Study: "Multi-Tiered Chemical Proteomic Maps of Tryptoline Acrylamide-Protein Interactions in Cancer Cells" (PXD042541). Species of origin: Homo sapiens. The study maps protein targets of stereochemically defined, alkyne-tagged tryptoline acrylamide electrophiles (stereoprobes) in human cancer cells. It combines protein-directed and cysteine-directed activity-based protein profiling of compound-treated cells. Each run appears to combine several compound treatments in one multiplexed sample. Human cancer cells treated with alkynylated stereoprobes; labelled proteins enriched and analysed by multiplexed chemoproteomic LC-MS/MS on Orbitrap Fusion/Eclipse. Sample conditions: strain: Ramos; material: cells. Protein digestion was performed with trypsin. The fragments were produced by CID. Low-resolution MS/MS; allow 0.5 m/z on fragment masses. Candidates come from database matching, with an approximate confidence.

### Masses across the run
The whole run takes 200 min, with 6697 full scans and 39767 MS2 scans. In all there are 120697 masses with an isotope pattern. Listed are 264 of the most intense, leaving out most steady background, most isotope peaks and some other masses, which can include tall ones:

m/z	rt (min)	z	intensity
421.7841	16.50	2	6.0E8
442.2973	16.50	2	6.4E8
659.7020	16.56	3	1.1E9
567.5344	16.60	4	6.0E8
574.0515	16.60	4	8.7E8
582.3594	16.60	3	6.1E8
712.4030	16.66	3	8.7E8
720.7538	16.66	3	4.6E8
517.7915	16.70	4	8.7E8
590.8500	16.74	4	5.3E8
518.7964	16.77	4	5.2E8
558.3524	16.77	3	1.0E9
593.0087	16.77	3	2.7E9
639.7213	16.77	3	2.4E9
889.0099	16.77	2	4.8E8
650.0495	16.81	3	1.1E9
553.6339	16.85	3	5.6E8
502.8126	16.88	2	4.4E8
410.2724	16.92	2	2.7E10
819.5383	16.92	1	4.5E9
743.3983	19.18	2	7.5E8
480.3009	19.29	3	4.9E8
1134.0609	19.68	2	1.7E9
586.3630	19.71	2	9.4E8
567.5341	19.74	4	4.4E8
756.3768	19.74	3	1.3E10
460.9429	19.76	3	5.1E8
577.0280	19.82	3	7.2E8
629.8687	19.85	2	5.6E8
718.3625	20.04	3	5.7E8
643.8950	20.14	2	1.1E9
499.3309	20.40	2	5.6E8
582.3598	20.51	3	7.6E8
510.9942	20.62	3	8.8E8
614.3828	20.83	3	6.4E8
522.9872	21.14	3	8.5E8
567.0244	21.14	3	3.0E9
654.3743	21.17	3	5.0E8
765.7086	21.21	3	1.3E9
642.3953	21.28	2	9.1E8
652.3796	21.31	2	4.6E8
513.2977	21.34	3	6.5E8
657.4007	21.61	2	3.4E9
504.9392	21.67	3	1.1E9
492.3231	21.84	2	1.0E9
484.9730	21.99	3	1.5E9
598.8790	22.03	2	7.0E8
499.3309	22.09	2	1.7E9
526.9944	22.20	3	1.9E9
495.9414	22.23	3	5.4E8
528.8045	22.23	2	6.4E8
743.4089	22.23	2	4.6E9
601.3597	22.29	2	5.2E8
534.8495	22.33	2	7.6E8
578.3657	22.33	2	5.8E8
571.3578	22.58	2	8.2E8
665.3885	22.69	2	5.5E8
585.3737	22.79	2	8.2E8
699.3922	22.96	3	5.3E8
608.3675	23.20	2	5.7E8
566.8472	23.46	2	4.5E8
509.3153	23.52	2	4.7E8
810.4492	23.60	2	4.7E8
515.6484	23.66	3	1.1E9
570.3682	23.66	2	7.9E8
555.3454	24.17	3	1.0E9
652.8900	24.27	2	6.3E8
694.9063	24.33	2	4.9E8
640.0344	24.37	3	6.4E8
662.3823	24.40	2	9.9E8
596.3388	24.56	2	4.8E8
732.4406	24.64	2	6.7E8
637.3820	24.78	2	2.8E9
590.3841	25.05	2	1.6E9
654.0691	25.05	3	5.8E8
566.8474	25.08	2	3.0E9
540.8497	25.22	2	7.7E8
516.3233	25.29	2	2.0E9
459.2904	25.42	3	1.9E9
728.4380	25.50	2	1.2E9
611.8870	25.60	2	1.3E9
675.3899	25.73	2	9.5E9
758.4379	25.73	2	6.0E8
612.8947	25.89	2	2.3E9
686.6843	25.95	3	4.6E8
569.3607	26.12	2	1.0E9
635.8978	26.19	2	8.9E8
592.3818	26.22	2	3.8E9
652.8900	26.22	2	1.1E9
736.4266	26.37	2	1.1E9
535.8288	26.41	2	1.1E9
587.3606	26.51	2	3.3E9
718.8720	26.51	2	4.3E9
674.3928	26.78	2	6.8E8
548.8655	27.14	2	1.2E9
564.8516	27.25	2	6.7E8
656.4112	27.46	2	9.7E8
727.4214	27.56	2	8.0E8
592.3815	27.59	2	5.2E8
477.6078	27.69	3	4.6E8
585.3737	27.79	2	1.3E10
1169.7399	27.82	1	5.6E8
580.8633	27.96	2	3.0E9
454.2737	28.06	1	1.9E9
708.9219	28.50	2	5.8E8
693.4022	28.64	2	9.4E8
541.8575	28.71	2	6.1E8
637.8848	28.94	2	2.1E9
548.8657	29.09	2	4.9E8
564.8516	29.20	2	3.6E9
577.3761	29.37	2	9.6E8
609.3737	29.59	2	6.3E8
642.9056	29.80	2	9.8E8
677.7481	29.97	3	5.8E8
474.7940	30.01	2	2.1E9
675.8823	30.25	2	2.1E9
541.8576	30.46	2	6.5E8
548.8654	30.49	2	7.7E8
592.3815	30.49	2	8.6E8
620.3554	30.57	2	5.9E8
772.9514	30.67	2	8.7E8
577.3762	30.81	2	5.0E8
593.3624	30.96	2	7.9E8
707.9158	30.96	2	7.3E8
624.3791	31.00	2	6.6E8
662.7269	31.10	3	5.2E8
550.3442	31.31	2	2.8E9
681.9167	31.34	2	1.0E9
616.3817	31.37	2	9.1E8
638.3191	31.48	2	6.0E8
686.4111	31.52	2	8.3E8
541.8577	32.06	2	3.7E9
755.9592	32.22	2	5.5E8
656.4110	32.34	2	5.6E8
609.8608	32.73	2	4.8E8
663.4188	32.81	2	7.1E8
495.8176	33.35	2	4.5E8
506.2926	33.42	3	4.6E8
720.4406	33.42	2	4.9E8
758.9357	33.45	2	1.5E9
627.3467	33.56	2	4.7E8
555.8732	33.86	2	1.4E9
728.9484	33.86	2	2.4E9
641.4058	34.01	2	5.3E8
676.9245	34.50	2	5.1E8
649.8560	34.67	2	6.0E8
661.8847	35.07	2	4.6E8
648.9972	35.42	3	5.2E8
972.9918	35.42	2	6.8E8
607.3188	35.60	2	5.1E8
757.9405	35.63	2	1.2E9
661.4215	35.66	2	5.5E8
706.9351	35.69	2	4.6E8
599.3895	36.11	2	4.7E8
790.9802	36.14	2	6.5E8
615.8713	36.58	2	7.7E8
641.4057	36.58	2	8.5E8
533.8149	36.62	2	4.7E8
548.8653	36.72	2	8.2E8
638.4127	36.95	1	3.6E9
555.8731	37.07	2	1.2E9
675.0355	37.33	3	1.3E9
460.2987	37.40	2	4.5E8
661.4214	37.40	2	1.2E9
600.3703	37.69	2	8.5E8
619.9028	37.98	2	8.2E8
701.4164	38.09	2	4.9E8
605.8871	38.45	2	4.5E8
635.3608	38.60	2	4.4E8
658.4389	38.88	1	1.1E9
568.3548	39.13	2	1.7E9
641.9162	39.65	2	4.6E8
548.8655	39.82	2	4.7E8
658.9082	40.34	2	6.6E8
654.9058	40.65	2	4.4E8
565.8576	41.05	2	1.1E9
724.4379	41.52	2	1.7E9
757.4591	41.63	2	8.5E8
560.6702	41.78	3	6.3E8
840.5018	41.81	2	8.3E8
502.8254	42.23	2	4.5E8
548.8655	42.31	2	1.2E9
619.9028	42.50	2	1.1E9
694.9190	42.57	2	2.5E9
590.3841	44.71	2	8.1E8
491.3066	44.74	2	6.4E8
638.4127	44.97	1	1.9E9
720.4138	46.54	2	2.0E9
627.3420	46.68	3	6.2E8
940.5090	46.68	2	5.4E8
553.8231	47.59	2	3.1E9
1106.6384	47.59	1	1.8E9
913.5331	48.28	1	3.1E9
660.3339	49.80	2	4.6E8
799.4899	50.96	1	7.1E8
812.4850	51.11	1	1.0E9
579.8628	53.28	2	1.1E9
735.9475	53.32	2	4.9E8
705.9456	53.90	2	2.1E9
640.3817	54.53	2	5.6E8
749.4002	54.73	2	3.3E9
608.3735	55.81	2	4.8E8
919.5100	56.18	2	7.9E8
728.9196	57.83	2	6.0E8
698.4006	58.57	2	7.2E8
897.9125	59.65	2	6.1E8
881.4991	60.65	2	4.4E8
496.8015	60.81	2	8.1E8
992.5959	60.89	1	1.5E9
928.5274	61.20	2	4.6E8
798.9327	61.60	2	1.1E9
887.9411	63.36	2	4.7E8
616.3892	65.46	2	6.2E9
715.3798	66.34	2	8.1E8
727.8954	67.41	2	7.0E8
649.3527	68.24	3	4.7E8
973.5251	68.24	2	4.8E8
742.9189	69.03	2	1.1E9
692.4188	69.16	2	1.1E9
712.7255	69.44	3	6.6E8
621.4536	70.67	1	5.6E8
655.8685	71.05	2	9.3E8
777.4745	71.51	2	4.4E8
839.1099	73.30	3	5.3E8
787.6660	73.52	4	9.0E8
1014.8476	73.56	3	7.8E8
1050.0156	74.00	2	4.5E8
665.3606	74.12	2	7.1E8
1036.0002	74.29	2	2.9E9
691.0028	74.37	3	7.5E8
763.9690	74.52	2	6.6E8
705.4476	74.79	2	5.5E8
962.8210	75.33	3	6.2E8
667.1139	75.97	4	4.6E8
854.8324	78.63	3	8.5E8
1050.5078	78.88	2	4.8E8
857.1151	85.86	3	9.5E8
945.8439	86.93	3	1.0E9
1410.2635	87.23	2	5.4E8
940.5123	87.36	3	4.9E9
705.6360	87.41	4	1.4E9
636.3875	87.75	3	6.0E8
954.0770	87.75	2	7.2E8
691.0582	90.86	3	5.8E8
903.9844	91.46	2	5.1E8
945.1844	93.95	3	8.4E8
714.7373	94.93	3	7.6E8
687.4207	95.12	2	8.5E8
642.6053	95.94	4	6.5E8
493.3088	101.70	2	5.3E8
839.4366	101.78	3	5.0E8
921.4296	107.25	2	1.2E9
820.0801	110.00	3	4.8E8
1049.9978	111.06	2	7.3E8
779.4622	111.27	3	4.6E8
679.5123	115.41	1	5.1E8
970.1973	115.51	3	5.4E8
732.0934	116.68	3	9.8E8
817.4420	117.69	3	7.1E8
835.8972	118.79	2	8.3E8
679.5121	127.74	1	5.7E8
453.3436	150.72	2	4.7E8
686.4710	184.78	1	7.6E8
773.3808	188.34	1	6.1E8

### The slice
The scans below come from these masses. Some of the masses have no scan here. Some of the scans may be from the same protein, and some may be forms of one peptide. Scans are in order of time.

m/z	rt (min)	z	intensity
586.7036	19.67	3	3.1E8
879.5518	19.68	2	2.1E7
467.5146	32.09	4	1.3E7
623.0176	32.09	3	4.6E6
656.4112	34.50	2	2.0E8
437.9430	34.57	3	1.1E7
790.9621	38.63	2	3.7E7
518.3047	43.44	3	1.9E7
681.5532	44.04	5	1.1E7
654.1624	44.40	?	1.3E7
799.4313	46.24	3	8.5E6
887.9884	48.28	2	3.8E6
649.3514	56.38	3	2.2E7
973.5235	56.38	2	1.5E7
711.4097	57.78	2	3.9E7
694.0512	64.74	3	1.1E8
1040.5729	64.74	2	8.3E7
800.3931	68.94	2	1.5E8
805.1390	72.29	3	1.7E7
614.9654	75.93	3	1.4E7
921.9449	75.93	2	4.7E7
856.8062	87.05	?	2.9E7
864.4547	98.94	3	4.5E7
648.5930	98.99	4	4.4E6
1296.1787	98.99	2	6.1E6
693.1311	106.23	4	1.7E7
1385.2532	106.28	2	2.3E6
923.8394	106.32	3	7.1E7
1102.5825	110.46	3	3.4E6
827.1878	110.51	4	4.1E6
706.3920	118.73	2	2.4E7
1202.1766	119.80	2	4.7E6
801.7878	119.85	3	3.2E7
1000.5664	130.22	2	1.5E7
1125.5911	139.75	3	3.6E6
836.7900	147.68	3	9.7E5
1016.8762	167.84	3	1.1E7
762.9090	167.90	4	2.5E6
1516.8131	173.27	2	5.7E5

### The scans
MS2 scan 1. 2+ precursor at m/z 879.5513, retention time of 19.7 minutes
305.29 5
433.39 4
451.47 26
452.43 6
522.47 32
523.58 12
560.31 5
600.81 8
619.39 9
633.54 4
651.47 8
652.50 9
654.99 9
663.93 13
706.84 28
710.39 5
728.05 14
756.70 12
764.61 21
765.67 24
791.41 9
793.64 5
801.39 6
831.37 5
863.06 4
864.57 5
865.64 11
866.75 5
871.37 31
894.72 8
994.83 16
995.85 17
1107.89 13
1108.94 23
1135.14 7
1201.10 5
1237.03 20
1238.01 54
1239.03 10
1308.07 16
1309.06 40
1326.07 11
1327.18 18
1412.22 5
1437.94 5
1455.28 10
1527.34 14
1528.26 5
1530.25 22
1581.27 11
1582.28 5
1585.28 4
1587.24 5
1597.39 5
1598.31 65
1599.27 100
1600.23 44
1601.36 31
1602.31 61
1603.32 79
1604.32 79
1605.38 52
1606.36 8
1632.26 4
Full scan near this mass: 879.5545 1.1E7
Best hit: [TMTpro]-QK[TMTpro]ELEAK[TMTpro] [99%]
From: Kinesin-like protein KIF22 (KIF22, Q14807)
Assignments: b1 at 433.39; y1 at 451.47; y1 isotope at 452.43; y2 at 522.47; y2 isotope at 523.58; y3-H2O at 633.54; y3 at 651.47; y4 at 764.61; b2 at 865.64; b2 isotope at 866.75; b3 at 994.83; b4 at 1107.89; b5 at 1237.03; b6 or y6-H2O at 1308.07; y6 at 1326.07

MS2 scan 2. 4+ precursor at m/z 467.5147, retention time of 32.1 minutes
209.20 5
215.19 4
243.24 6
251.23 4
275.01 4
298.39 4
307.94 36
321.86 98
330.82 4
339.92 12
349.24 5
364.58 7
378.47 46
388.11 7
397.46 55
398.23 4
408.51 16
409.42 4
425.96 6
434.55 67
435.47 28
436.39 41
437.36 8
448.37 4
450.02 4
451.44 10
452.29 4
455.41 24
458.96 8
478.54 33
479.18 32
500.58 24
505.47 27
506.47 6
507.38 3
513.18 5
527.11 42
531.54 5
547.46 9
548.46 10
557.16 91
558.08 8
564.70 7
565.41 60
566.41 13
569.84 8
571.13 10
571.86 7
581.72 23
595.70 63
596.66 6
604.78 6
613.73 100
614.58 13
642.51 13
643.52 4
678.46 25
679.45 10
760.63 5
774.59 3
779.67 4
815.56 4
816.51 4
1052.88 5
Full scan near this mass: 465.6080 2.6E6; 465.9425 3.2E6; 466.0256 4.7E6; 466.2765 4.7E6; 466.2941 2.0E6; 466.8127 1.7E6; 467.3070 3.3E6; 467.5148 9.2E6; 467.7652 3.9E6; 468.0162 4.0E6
Best hit: [TMTpro]-EAHLLALHIESSSR [99%]
From: G2 and S phase-expressed protein 1 (GTSE1, Q9NYZ3)
Assignments: b3++ at 321.86; y6++ at 339.92; y3 at 349.24; b4++ at 378.47; b8+++ at 397.46; y7++ at 408.51; b1 at 434.55; y4 at 436.39; y4 isotope at 437.36; y12+++ at 455.41; y9++ at 500.58; b2 at 505.47; b2 isotope at 506.47; b7++ at 527.11; y5-H2O at 547.46; y10++ at 557.16; y5 at 565.41; y5 isotope at 566.41; b8++ at 595.70; y11++ at 613.73; b3 at 642.51; b3 isotope at 643.52; y6 at 678.46; y6 isotope at 679.45; y7 at 815.56; b7 at 1052.88

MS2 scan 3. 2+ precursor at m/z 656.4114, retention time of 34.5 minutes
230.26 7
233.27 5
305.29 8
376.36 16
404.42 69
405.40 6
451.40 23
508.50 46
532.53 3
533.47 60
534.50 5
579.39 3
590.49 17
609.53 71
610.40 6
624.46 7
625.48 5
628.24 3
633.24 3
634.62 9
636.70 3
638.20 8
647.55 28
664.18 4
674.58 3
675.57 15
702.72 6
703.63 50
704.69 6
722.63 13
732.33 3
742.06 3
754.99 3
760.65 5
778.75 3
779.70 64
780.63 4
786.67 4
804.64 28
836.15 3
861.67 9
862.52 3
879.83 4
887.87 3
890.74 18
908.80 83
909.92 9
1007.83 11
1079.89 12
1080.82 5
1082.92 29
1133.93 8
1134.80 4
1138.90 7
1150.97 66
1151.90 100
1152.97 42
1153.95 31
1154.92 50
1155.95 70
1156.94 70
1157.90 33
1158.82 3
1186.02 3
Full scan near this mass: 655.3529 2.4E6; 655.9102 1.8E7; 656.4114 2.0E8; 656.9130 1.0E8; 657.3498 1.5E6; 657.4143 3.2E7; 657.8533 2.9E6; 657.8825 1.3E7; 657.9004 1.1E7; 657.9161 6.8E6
Best hit: [TMTpro]-VEGITGK[TMTpro] [99%]
From: Kinesin-like protein KIF22 (KIF22, Q14807)
Assignments: a1 at 376.36; b1 at 404.42; b1 isotope at 405.40; y1 at 451.40; y2 at 508.50; b2 at 533.47; b2 isotope at 534.50; b3 at 590.49; y3 at 609.53; y3 isotope at 610.40; parent-H2O++ at 647.55; a4 at 675.57; b4 at 703.63; y4 at 722.63; y5 at 779.70; y5 isotope at 780.63; b5-H2O at 786.67; b5 at 804.64; b6 at 861.67; b6 isotope at 862.52; y6-H2O at 890.74; y6 at 908.80; y6 isotope at 909.92

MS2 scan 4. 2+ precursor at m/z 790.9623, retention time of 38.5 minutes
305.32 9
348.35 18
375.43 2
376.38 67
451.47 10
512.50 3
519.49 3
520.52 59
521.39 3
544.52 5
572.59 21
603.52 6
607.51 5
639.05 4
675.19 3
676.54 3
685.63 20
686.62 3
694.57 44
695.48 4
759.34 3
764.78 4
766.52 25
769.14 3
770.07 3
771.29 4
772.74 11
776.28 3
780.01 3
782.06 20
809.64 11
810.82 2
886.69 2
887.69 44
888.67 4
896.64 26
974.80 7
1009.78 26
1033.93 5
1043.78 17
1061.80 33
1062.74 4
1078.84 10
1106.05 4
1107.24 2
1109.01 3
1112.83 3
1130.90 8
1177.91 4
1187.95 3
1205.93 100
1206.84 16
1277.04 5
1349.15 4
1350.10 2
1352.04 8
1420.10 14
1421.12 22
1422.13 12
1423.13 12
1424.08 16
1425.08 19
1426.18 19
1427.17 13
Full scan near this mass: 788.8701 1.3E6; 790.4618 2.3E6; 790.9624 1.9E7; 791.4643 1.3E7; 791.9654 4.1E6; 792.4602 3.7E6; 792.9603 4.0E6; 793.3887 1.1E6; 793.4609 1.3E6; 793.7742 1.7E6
Best hit: no reliable match

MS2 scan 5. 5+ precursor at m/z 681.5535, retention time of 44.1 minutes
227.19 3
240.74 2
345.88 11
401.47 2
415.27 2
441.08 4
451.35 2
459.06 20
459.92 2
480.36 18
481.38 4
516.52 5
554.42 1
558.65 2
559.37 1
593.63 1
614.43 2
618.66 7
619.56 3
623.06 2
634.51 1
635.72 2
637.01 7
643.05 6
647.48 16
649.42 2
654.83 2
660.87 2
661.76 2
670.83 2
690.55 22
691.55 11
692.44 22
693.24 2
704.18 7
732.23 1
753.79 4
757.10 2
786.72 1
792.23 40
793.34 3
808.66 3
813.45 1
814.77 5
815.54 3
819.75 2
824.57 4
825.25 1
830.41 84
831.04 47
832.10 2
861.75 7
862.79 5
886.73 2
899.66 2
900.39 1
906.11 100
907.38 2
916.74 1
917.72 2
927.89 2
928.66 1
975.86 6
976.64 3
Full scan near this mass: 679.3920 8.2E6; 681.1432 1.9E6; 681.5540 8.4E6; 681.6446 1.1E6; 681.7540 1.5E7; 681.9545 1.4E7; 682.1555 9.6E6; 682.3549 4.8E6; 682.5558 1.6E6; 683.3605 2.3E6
Best hit: [TMTpro]-QLSIDTRPFRPASEGNPSDDPEPLPAHR [99%]
From: E3 ubiquitin-protein ligase UBR5 (UBR5, O95071)
Assignments: y6++ at 345.88; y8++ at 459.06; y4 at 480.36; y4 isotope at 481.38; y6 at 690.55; y6 isotope at 691.55; b16+++ at 692.44; b19+++ at 792.23; y7 at 819.75; b20+++ at 830.41; b5 at 861.75

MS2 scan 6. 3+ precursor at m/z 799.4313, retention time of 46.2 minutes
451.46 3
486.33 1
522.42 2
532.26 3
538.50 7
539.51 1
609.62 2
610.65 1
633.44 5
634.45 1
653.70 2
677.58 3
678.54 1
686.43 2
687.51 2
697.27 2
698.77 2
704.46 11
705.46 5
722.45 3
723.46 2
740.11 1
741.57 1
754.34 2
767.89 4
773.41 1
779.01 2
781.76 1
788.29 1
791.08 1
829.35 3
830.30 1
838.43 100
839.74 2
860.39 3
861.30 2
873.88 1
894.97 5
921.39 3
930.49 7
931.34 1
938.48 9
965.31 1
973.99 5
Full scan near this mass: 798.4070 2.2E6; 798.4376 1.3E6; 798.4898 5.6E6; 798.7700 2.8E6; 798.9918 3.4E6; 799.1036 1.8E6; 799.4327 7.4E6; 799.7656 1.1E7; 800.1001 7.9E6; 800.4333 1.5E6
Best hit: SSEFASIPANSSRPLSNISK[TMTpro] [99%]
From: G2 and S phase-expressed protein 1 (GTSE1, Q9NYZ3)
Assignments: b5 at 522.42; y2 at 538.50; y2 isotope at 539.51; b7-H2O at 704.46; b7-H2O isotope at 705.46; b7 at 722.45; y13++ at 838.43; y15++ at 938.48

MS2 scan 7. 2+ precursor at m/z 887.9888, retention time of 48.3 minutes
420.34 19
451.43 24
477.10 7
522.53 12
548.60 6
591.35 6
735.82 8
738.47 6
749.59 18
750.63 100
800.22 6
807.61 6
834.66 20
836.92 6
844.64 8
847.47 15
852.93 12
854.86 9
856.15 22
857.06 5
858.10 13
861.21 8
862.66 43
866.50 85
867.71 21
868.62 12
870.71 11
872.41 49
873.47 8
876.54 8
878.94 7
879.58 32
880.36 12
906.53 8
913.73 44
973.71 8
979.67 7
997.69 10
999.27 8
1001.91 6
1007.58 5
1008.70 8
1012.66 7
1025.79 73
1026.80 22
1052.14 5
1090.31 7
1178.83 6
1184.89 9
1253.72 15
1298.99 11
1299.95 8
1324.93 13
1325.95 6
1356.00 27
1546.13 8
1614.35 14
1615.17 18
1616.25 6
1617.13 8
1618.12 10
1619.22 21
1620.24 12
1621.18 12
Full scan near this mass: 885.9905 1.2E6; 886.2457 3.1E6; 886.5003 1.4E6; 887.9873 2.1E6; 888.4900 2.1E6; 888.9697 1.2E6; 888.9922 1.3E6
Best hit: [TMTpro]-DGNGTIYPMAK[TMTpro] [99%]
From: E3 ubiquitin-protein ligase UBR5 (UBR5, O95071)
Assignments: b1 at 420.34; y1 at 451.43; y2 at 522.53; b3 at 591.35; b5 at 749.59; y4 at 750.63; a6 at 834.66; b6-H2O at 844.64; b6 at 862.66; y5 at 913.73; a7 at 997.69; b7-H2O at 1007.58; b7-NH3 at 1008.70; b7 at 1025.79; y8 at 1184.89; b9 at 1253.72; y9 at 1298.99; y9 isotope at 1299.95; b10 at 1324.93; b10 isotope at 1325.95; y10 at 1356.00

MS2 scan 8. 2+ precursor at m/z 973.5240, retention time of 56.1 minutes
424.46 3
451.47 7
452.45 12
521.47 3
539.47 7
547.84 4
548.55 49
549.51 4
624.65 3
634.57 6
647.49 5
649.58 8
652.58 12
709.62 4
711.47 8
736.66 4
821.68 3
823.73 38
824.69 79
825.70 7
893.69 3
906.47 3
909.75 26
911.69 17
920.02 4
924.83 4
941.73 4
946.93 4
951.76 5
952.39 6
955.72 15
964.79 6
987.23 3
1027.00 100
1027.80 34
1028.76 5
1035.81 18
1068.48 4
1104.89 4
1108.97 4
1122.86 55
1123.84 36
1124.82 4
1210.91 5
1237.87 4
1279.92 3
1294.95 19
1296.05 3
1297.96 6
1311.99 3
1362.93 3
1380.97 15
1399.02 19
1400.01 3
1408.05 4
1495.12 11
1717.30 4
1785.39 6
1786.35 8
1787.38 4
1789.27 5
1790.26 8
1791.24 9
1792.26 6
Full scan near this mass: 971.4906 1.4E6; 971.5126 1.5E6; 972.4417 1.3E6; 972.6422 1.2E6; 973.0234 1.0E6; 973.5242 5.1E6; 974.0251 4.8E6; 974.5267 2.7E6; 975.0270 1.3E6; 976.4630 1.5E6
Best hit: [TMTpro]-FSIGDSPDSSTPK[TMTpro] [99%]
From: G2 and S phase-expressed protein 1 (GTSE1, Q9NYZ3)
Assignments: a1 at 424.46; y1 at 451.47; b1 at 452.45; b2-H2O at 521.47; b2 at 539.47; y2 at 548.55; y2 isotope at 549.51; a3 at 624.65; b3-H2O at 634.57; y3 at 649.58; b3 at 652.58; b4 at 709.62; y4 at 736.66; y5 at 823.73; b5 at 824.69; b5 isotope at 825.70; b6-H2O at 893.69; b6 at 911.69; parent-H2O++ at 964.79; y7 at 1035.81; y8-H2O at 1104.89; y8 at 1122.86; b9 at 1210.91; y9 at 1237.87; b10-H2O at 1279.92; y10 at 1294.95; y10 isotope at 1296.05; b10 at 1297.96; b11-H2O at 1380.97; b11 at 1399.02; b11 isotope at 1400.01; y11 at 1408.05; y12 at 1495.12

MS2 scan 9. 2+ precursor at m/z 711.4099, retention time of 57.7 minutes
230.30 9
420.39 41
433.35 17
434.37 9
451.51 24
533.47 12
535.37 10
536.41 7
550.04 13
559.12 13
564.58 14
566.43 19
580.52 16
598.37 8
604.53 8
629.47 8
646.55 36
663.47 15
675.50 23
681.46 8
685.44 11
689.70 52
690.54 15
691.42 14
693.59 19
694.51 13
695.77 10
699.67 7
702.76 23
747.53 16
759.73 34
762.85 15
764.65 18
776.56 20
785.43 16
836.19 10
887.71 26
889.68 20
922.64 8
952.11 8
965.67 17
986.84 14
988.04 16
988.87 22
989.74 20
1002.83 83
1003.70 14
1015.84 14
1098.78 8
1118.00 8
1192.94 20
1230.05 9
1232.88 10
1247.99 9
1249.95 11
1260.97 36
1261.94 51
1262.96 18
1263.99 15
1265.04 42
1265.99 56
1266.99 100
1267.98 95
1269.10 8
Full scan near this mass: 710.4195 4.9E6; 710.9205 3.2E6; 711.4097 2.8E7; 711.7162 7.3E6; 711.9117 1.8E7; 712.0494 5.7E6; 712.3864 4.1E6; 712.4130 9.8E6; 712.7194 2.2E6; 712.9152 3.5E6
Best hit: [TMTpro]-DLLIQQTMR [99%]
From: E3 ubiquitin-protein ligase UBR5 (UBR5, O95071)
Assignments: b1 at 420.39; b2 at 533.47; y4 at 535.37; b3 at 646.55; y5 at 663.47; parent-H2O++ at 702.76; b4 at 759.73; y6 at 776.56; b5 at 887.71; y7 at 889.68; y8 at 1002.83; y8 isotope at 1003.70; b6 at 1015.84; b7-H2O at 1098.78; b8 at 1247.99

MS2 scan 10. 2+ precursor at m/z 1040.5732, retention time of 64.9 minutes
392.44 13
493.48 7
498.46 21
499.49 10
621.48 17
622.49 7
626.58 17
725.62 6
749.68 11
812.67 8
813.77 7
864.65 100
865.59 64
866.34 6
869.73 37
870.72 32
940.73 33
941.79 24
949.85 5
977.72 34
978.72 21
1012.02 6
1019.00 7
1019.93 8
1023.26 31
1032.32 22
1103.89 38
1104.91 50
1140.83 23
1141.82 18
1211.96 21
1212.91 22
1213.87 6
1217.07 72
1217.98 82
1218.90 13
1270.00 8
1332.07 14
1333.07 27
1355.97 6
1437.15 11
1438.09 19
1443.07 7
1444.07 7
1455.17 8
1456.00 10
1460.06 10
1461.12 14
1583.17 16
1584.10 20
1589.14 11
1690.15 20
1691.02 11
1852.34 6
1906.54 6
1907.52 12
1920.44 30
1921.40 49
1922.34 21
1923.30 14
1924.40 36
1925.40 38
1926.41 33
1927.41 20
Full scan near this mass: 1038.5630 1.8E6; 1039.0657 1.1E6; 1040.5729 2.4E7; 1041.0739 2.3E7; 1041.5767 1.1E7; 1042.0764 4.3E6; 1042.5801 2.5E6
Best hit: [TMTpro]-STQQDIYAGSVQPILR [99%]
From: Kinesin-like protein KIF22 (KIF22, Q14807)
Assignments: b1 at 392.44; b2 at 493.48; y4 at 498.46; b3 at 621.48; b3 isotope at 622.49; y5 at 626.58; y6 at 725.62; b4 at 749.68; y7 at 812.67; b5 at 864.65; b5 isotope at 865.59; y8 at 869.73; y9 at 940.73; y9 isotope at 941.79; a6 at 949.85; b6 at 977.72; b6 isotope at 978.72; y10 at 1103.89; b7 at 1140.83; b7 isotope at 1141.82; b8 at 1211.96; y11 at 1217.07; y12 at 1332.07; b10 at 1355.97; y13-NH3 at 1443.07; y13-NH3 isotope at 1444.07; b11 at 1455.17; y13 at 1460.06; b12 at 1583.17

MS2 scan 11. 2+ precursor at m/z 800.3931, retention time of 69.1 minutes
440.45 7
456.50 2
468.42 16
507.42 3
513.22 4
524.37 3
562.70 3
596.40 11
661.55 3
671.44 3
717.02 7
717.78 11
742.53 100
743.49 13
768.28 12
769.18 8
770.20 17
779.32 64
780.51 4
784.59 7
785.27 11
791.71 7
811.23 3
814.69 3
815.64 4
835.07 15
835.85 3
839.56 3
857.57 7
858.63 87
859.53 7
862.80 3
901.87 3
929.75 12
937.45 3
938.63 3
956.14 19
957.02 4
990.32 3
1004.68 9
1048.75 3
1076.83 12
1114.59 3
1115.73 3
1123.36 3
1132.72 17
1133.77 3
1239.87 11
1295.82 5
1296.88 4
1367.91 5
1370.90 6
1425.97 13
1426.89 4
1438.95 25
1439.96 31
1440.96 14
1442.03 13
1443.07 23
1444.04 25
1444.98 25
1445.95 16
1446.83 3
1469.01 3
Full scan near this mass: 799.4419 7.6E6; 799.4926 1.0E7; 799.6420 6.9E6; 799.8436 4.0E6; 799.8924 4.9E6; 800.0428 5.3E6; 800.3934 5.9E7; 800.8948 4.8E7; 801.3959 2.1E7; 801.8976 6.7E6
Best hit: [TMTpro]-YQFDAFYGER [99%]
From: Kinesin-like protein KIF22 (KIF22, Q14807)
Assignments: a1 at 440.45; b1 at 468.42; y4-NH3 at 507.42; y4 at 524.37; b2 at 596.40; y5 at 671.44; y6 at 742.53; parent-H2O++ at 791.71; y7-H2O at 839.56; y7 at 857.57; b4 at 858.63; b4 isotope at 859.53; b5 at 929.75; y8 at 1004.68; a6 at 1048.75; b6 at 1076.83; y9-H2O at 1114.59; y9-NH3 at 1115.73; y9 at 1132.72; y9 isotope at 1133.77; b7 at 1239.87; b9 at 1425.97; b9 isotope at 1426.89

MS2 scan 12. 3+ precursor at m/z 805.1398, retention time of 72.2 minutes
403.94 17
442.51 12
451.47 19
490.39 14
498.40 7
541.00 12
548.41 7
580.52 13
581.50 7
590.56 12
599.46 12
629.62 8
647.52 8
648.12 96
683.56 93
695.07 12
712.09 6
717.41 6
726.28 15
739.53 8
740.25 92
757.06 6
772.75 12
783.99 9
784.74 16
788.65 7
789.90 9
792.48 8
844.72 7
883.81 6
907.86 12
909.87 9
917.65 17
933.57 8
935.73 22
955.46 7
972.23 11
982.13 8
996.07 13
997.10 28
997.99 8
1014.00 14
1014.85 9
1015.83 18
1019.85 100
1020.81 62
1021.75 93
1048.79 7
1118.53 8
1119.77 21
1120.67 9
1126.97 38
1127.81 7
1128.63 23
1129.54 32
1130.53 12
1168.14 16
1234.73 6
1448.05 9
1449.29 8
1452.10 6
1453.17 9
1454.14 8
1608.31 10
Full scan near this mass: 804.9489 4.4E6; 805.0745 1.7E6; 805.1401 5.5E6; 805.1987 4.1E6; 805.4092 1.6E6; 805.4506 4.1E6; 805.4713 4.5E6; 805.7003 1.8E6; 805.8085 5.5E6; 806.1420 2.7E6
Best hit: [TMTpro]-K[TMTpro]LESLDALEPEEK[TMTpro] [99%]
From: Kinesin-like protein KIF22 (KIF22, Q14807)
Assignments: y4++ at 403.94; y1 at 451.47; b3++ at 490.39; y2 at 580.52; b5++ at 590.56; b6++ at 648.12; b7++ at 683.56; b8++ at 740.25; y4-H2O at 788.65; b11++ or y5-H2O at 917.65; y5 at 935.73; b12++ at 982.13; y7 at 1119.77; y7 isotope at 1120.67; y8 at 1234.73; b9 at 1608.31

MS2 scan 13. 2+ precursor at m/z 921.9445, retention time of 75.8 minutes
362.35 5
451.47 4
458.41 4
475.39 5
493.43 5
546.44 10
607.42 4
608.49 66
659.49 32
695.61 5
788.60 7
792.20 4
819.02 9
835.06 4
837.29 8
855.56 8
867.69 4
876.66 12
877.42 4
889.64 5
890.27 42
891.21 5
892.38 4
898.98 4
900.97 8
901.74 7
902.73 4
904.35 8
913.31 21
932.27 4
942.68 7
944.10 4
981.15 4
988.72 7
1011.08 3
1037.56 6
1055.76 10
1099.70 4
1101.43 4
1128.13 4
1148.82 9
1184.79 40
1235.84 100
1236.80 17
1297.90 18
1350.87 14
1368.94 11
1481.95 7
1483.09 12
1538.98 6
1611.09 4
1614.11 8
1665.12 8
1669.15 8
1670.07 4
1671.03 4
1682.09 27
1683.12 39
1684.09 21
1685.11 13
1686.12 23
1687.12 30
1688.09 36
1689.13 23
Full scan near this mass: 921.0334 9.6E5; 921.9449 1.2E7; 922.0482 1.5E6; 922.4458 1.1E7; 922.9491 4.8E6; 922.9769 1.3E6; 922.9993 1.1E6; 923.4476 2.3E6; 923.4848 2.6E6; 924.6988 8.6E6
Best hit: [TMTpro]-GMDSC[Carbamidomethyl]SLEIANWR [99%]
From: Kinesin-like protein KIF22 (KIF22, Q14807)
Assignments: b1 at 362.35; y7++ at 451.47; y3-NH3 at 458.41; b2 at 493.43; y4 at 546.44; b3 at 608.49; y5 at 659.49; b4 at 695.61; y6 at 788.60; b5 at 855.56; parent-H2O++ at 913.31; b6 at 942.68; y8 at 988.72; b7 at 1055.76; y9 at 1148.82; b8 at 1184.79; y10 at 1235.84; y10 isotope at 1236.80; b9 at 1297.90; y11 at 1350.87; b10 at 1368.94; y12 at 1481.95; b11 at 1483.09; b12 at 1669.15; b12 isotope at 1670.07

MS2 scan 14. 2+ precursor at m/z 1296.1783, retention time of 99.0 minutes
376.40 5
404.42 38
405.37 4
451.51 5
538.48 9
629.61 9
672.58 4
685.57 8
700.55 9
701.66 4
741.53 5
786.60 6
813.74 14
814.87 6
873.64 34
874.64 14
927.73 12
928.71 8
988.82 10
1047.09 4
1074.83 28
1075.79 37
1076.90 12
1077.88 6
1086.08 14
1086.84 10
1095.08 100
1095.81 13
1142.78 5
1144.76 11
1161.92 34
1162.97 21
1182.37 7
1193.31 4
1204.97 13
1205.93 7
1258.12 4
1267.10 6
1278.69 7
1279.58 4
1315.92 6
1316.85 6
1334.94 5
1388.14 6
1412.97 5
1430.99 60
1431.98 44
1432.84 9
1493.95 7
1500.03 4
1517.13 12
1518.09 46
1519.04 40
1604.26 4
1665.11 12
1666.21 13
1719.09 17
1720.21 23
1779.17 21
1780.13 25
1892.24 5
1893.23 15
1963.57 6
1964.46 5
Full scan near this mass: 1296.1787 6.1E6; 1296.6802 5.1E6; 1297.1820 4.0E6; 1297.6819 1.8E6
Best hit: [TMTpro]-VPQALNFSPEESDSTFSK[TMTpro] [99%]
From: G2 and S phase-expressed protein 1 (GTSE1, Q9NYZ3)
Assignments: a1 at 376.40; b1 at 404.42; b1 isotope at 405.37; y1 at 451.51; y2 at 538.48; b3 at 629.61; a4 at 672.58; y3 at 685.57; b4 at 700.55; b4 isotope at 701.66; y4 at 786.60; b5 at 813.74; b5 isotope at 814.87; y5 at 873.64; y5 isotope at 874.64; b6 at 927.73; b6 isotope at 928.71; y6 at 988.82; b7 at 1074.83; y7 at 1075.79; y7 isotope at 1076.90; b8-NH3 at 1144.76; b8 at 1161.92; b8 isotope at 1162.97; y8 at 1204.97; y8 isotope at 1205.93; y9-H2O at 1315.92; b10 at 1388.14; y10-H2O at 1412.97; y10 at 1430.99; y10 isotope at 1431.98; b11 at 1517.13; y11 at 1518.09; y11 isotope at 1519.04; b12 at 1604.26; y12 at 1665.11; y12 isotope at 1666.21; b13 at 1719.09; y13 at 1779.17; y13 isotope at 1780.13; y14 at 1892.24

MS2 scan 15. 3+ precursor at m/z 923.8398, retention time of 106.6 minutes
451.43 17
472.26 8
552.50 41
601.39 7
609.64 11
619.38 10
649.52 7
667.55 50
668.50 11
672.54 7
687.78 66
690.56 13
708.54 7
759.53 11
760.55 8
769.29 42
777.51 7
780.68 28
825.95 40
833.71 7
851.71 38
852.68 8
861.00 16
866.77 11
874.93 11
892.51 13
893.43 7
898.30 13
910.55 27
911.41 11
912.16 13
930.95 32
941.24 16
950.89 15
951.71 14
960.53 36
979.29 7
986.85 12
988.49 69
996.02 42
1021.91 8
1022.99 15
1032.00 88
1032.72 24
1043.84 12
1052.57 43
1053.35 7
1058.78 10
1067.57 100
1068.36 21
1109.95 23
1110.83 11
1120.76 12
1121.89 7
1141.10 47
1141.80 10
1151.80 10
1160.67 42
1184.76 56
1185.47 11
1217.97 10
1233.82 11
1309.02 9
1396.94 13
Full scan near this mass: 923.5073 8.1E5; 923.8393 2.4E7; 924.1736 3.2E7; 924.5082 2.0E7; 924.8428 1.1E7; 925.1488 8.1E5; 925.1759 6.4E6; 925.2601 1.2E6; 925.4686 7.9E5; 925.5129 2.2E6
Best hit: TATESFASDPILYRPVAVALDTK[TMTpro] [99%]
From: Pyruvate kinase PKM (PKM, P14618)
Assignments: y1 at 451.43; b5-H2O at 472.26; y2 at 552.50; y9++ at 609.64; b6-H2O at 619.38; y3-H2O at 649.52; y3 at 667.55; y3 isotope at 668.50; y10++ at 687.78; b7 at 708.54; y11++ at 769.29; y4 at 780.68; y5-H2O at 833.71; y5 at 851.71; y5 isotope at 852.68; b9-H2O at 892.51; b9-H2O isotope at 893.43; b9 at 910.55; b9 isotope at 911.41; y14++ at 930.95; y15-H2O++ at 979.29; b19-H2O++ at 986.85; y15++ at 988.49; y7 at 1021.91; y16++ at 1032.00; y17++ at 1067.57; b21++ at 1109.95; y8 or b11 at 1120.76; y18++ at 1141.10; y9 at 1217.97; b12 at 1233.82; b13 at 1396.94

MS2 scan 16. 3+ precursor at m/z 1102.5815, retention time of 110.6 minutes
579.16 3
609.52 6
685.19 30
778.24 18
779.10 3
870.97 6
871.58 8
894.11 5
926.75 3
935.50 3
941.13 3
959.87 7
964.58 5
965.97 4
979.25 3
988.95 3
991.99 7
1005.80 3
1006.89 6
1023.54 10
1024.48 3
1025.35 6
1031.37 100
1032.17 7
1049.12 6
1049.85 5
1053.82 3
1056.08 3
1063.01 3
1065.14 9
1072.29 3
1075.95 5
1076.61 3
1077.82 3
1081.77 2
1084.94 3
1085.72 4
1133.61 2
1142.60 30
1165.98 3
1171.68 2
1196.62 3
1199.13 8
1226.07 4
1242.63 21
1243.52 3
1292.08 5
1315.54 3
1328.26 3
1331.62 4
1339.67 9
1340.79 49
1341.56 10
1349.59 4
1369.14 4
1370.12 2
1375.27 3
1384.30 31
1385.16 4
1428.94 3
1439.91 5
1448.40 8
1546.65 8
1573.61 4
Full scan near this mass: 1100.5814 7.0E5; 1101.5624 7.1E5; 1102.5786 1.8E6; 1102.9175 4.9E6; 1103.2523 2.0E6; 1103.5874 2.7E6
Best hit: NTPVQSPVSLGEDLQWWPDK[TMTpro]DGTK[TMTpro] [99%]
From: E3 ubiquitin-protein ligase UBR5 (UBR5, O95071)
Assignments: y3 at 609.52; y7++ at 685.19; y8++ at 778.24; b10 at 1023.54; b10 isotope at 1024.48; y22+++ at 1031.37; y12++ at 1049.12; y14++ at 1142.60; y15++ at 1199.13; y16++ at 1242.63

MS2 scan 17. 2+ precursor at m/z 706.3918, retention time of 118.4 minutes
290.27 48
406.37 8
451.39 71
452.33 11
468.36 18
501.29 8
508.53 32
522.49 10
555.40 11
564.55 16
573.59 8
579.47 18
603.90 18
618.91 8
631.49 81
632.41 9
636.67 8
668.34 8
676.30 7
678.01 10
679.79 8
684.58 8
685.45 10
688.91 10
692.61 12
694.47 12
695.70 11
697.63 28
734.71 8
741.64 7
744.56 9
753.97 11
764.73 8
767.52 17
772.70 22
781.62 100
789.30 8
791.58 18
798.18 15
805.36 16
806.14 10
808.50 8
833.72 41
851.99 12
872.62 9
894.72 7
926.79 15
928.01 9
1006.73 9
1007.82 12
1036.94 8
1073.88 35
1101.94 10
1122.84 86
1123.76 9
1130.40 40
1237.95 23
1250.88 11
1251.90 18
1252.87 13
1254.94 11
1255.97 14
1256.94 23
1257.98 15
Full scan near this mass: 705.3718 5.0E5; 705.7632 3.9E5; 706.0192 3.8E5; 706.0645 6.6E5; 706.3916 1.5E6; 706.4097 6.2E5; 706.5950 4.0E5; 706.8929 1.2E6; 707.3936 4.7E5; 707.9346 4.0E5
Best hit: [TMTpro]-TLFDILDDR [98%]
From: Suppressor APC domain-containing protein 2 (SAPCD2, Q86UD0)
Assignments: y2 at 290.27; b1 at 406.37; y4-NH3 at 501.29; y5 at 631.49; y5 isotope at 632.41; parent-H2O++ at 697.63; b4 at 781.62; b5 at 894.72; y8 at 1006.73; b6 at 1007.82; b7 at 1122.84; b7 isotope at 1123.76; b8 at 1237.95

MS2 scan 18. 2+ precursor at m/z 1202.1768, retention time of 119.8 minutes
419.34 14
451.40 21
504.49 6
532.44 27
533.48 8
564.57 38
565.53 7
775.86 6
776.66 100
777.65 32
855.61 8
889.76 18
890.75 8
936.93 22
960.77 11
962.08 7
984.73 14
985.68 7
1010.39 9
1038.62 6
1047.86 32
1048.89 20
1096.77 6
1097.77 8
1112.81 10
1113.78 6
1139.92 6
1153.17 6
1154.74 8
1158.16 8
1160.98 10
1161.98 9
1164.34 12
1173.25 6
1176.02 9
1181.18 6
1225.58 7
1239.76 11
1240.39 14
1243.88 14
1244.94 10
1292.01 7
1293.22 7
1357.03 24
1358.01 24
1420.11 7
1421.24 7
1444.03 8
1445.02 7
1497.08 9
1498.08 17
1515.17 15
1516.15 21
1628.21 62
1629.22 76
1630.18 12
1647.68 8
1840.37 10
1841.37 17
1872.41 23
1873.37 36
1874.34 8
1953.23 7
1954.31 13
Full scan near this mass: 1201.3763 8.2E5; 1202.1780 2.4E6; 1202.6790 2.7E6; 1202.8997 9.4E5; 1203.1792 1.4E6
Best hit: [TMTpro]-NLPPEEQMISALPDIK[TMTpro] [99%]
From: Protein phosphatase 1G (PPM1G, O15355)
Assignments: b1 at 419.34; y1 at 451.40; a2 at 504.49; b2 at 532.44; b2 isotope at 533.48; y2 at 564.57; y2 isotope at 565.53; y4 at 776.66; y4 isotope at 777.65; b5 at 855.61; y5 at 889.76; y5 isotope at 890.75; y14++ at 936.93; y6 at 960.77; b6 at 984.73; b6 isotope at 985.68; y7 at 1047.86; y7 isotope at 1048.89; b7 at 1112.81; b7 isotope at 1113.78; y8 at 1160.98; y8 isotope at 1161.98; b8 at 1243.88; b8 isotope at 1244.94; y9 at 1292.01; b9 at 1357.03; b9 isotope at 1358.01; y10 at 1420.11; y10 isotope at 1421.24; b10 at 1444.03; b10 isotope at 1445.02; b11-H2O at 1497.08; b11-NH3 at 1498.08; b11 at 1515.17; b12 at 1628.21; b12 isotope at 1629.22; b14 at 1840.37; y14 at 1872.41; b15 at 1953.23

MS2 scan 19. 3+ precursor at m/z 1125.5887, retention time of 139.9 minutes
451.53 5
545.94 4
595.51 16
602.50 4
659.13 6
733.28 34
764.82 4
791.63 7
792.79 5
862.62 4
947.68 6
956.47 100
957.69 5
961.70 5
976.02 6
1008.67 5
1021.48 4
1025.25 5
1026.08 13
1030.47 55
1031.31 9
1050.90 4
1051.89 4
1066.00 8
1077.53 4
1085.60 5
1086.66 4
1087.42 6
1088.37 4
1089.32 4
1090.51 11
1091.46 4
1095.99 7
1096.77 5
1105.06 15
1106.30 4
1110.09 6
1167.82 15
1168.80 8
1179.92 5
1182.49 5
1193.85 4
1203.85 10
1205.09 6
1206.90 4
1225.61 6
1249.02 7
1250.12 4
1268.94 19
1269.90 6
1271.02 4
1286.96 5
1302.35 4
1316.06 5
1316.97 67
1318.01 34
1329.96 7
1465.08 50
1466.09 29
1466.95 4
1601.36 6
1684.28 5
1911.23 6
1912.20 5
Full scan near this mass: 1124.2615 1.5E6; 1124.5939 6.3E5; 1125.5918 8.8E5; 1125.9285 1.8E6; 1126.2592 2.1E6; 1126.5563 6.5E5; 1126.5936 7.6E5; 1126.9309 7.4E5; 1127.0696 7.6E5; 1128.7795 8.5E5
Best hit: [TMTpro]-EEGGGQVELIPNGVNIPVTPQNVYEYVR [90%]
From: E3 ubiquitin-protein ligase UBR5 (UBR5, O95071)
Assignments: y12++ at 733.28; b6 at 862.62; b16++ at 956.47; b7 at 961.70; y18++ at 1030.47; b8 at 1090.51; b8 isotope at 1091.46; b19-H2O++ at 1095.99; b19++ at 1105.06; y9 at 1167.82; y9 isotope at 1168.80; b9 at 1203.85; y10 at 1268.94; y10 isotope at 1269.90; b10 at 1316.97; b10 isotope at 1318.01; y12 at 1465.08; y12 isotope at 1466.09; b14 at 1684.28; b16 at 1911.23; b16 isotope at 1912.20

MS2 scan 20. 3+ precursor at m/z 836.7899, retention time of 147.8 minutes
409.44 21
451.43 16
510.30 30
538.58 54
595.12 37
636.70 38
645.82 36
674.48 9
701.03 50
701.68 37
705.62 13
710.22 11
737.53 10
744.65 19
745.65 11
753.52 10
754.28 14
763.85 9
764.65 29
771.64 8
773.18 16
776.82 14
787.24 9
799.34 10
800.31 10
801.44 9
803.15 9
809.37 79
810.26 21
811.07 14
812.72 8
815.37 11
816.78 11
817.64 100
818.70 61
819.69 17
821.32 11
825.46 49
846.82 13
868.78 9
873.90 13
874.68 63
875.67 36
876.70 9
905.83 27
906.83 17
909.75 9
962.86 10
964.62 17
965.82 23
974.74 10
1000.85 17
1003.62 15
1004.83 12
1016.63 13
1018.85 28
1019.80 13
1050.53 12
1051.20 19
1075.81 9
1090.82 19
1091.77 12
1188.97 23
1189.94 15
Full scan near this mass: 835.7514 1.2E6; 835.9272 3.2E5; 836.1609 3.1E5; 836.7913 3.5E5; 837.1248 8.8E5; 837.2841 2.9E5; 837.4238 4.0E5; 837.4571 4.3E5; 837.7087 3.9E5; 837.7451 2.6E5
Best hit: [TMTpro]-SSLLAEIGLTESEGPPLTSFR [99%]
From: E3 ubiquitin-protein ligase UBR5 (UBR5, O95071)
Assignments: y3 at 409.44; a2 at 451.43; y4 or b7++ at 510.30; b10-H2O++ at 636.70; b10++ at 645.82; b4 at 705.62; b11++ at 710.22; b12-H2O++ at 744.65; b13-H2O++ at 809.37; y7 at 817.64; y7 isotope at 818.70; b14++ at 846.82; y8 at 874.68; y8 isotope at 875.67; b6 at 905.83; b6 isotope at 906.83; y9 at 1003.62; b7 at 1018.85; b7 isotope at 1019.80; b8 at 1075.81; y10 at 1090.82; y10 isotope at 1091.77; b9 at 1188.97; b9 isotope at 1189.94

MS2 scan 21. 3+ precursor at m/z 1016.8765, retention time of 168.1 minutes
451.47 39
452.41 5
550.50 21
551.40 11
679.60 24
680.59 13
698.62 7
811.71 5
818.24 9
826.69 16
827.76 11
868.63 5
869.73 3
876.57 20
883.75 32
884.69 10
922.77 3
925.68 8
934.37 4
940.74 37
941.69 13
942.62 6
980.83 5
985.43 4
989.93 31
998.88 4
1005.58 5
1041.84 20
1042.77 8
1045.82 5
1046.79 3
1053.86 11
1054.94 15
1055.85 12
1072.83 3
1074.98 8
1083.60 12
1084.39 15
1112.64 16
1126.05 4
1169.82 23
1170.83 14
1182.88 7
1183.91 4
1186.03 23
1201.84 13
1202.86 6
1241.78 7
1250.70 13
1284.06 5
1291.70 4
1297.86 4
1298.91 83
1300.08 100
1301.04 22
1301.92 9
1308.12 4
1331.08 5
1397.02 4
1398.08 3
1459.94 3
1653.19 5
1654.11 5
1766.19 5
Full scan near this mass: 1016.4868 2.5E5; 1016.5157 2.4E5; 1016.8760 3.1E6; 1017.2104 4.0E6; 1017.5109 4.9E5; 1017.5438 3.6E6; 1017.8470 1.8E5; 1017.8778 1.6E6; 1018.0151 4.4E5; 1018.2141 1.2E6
Best hit: [TMTpro]-VFM[Oxidation]EDVGAEPGSILTELGGFEVK[TMTpro] [99%]
From: E3 ubiquitin-protein ligase UBR5 (UBR5, O95071)
Assignments: y1 at 451.47; y1 isotope at 452.41; y2 at 550.50; y3 at 679.60; b3 at 698.62; b13-H2O++ at 818.24; y4 at 826.69; y5 at 883.75; y5 isotope at 884.69; y6-H2O at 922.77; b15++ at 934.37; y6 at 940.74; y6 isotope at 941.69; b16-H2O++ at 989.93; b16++ at 998.88; b6 at 1041.84; b6 isotope at 1042.77; y7 at 1053.86; b18-H2O++ at 1074.98; b18++ at 1083.60; b8 at 1169.82; b8 isotope at 1170.83; y8 at 1182.88; y8 isotope at 1183.91; b20++ at 1186.03; y9 at 1284.06; b9 at 1298.91; b22++ at 1300.08; y10 at 1397.02; y10 isotope at 1398.08; b14 at 1766.19

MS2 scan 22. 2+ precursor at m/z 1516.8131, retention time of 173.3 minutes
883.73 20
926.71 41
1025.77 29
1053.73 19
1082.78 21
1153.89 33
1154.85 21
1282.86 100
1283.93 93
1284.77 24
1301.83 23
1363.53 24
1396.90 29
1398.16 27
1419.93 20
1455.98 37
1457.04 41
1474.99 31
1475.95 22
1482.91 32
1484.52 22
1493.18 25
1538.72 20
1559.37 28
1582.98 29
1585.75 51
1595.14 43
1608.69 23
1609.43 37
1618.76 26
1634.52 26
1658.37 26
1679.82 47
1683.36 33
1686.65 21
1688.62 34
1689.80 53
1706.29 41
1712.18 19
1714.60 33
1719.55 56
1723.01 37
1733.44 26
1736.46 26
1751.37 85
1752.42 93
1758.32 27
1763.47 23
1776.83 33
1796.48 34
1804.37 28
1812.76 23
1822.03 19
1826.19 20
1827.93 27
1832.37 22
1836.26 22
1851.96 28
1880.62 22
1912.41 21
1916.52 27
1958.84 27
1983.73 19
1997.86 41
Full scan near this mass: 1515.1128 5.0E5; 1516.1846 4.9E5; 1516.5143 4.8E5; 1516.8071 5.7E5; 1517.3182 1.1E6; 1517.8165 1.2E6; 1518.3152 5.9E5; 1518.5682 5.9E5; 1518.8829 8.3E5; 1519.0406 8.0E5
Compared with scan 21, this peptide measures about 16.00 Da lighter. Recurring here: scan 21's y5, y7 and y10. Moved by the same mass: scan 21's b6 to 1025.77, b8 to 1153.89, b9 to 1282.86.
Best hit: [TMTpro]-VFMEDVGAEPGSILTELGGFEVK[TMTpro] [90%]
From: E3 ubiquitin-protein ligase UBR5 (UBR5, O95071)
Assignments: y5 at 883.73; b5 at 926.71; b6 at 1025.77; y7 at 1053.73; b7 at 1082.78; b8 at 1153.89; b8 isotope at 1154.85; b9 at 1282.86; y10 at 1396.90; y14 at 1751.37; y14 isotope at 1752.42

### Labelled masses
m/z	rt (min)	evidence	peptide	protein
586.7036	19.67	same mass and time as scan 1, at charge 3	[TMTpro]-QK[TMTpro]ELEAK[TMTpro]	KIF22
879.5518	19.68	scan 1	[TMTpro]-QK[TMTpro]ELEAK[TMTpro]	KIF22
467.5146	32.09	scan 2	[TMTpro]-EAHLLALHIESSSR	GTSE1
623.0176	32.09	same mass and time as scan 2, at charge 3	[TMTpro]-EAHLLALHIESSSR	GTSE1
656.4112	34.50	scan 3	[TMTpro]-VEGITGK[TMTpro]	KIF22
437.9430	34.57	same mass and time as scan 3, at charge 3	[TMTpro]-VEGITGK[TMTpro]	KIF22
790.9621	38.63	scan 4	not assigned	-
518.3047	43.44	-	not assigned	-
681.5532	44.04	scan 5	[TMTpro]-QLSIDTRPFRPASEGNPSDDPEPLPAHR	UBR5
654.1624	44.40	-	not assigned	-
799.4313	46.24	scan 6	SSEFASIPANSSRPLSNISK[TMTpro]	GTSE1
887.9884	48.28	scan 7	[TMTpro]-DGNGTIYPMAK[TMTpro]	UBR5
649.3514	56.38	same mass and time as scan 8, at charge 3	[TMTpro]-FSIGDSPDSSTPK[TMTpro]	GTSE1
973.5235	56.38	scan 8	[TMTpro]-FSIGDSPDSSTPK[TMTpro]	GTSE1
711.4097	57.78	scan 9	[TMTpro]-DLLIQQTMR	UBR5
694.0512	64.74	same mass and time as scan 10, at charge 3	[TMTpro]-STQQDIYAGSVQPILR	KIF22
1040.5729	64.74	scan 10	[TMTpro]-STQQDIYAGSVQPILR	KIF22
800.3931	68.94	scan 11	[TMTpro]-YQFDAFYGER	KIF22
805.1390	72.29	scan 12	[TMTpro]-K[TMTpro]LESLDALEPEEK[TMTpro]	KIF22
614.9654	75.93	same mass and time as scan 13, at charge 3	[TMTpro]-GMDSC[Carbamidomethyl]SLEIANWR	KIF22
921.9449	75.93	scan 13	[TMTpro]-GMDSC[Carbamidomethyl]SLEIANWR	KIF22
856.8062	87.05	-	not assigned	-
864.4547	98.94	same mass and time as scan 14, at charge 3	[TMTpro]-VPQALNFSPEESDSTFSK[TMTpro]	GTSE1
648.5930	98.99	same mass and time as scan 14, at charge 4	[TMTpro]-VPQALNFSPEESDSTFSK[TMTpro]	GTSE1
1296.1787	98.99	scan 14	[TMTpro]-VPQALNFSPEESDSTFSK[TMTpro]	GTSE1
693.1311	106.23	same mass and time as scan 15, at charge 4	TATESFASDPILYRPVAVALDTK[TMTpro]	PKM
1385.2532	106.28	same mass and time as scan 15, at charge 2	TATESFASDPILYRPVAVALDTK[TMTpro]	PKM
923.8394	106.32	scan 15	TATESFASDPILYRPVAVALDTK[TMTpro]	PKM
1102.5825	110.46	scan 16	NTPVQSPVSLGEDLQWWPDK[TMTpro]DGTK[TMTpro]	UBR5
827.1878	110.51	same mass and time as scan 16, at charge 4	NTPVQSPVSLGEDLQWWPDK[TMTpro]DGTK[TMTpro]	UBR5
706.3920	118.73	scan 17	[TMTpro]-TLFDILDDR	SAPCD2
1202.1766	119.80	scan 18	[TMTpro]-NLPPEEQMISALPDIK[TMTpro]	PPM1G
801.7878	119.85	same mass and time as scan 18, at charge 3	[TMTpro]-NLPPEEQMISALPDIK[TMTpro]	PPM1G
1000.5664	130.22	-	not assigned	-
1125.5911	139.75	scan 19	[TMTpro]-EEGGGQVELIPNGVNIPVTPQNVYEYVR	UBR5
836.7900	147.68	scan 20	[TMTpro]-SSLLAEIGLTESEGPPLTSFR	UBR5
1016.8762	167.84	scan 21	[TMTpro]-VFM[Oxidation]EDVGAEPGSILTELGGFEVK[TMTpro]	UBR5
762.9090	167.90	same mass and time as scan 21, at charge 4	[TMTpro]-VFM[Oxidation]EDVGAEPGSILTELGGFEVK[TMTpro]	UBR5
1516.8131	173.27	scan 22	[TMTpro]-VFMEDVGAEPGSILTELGGFEVK[TMTpro]	UBR5

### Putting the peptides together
- Scans 1, 3, 10, 11, 12 and 13: 6 peptides of Kinesin-like protein KIF22 (KIF22, Q14807). These scans cover residues 68-80, 88-113, 489-495, 559-571 and 637-643 of its 665 residues.
- Scans 2, 6, 8 and 14: 4 peptides of G2 and S phase-expressed protein 1 (GTSE1, Q9NYZ3). These scans cover residues 104-117, 353-372, 475-487 and 604-621 of its 739 residues.
- Scans 5, 7, 9, 16, 19, 20, 21 and 22: 7 peptides of E3 ubiquitin-protein ligase UBR5 (UBR5, O95071). These scans cover residues 347-370, 814-824, 2150-2170, 2199-2221, 2249-2257, 2367-2394 and 2609-2636 of its 2799 residues.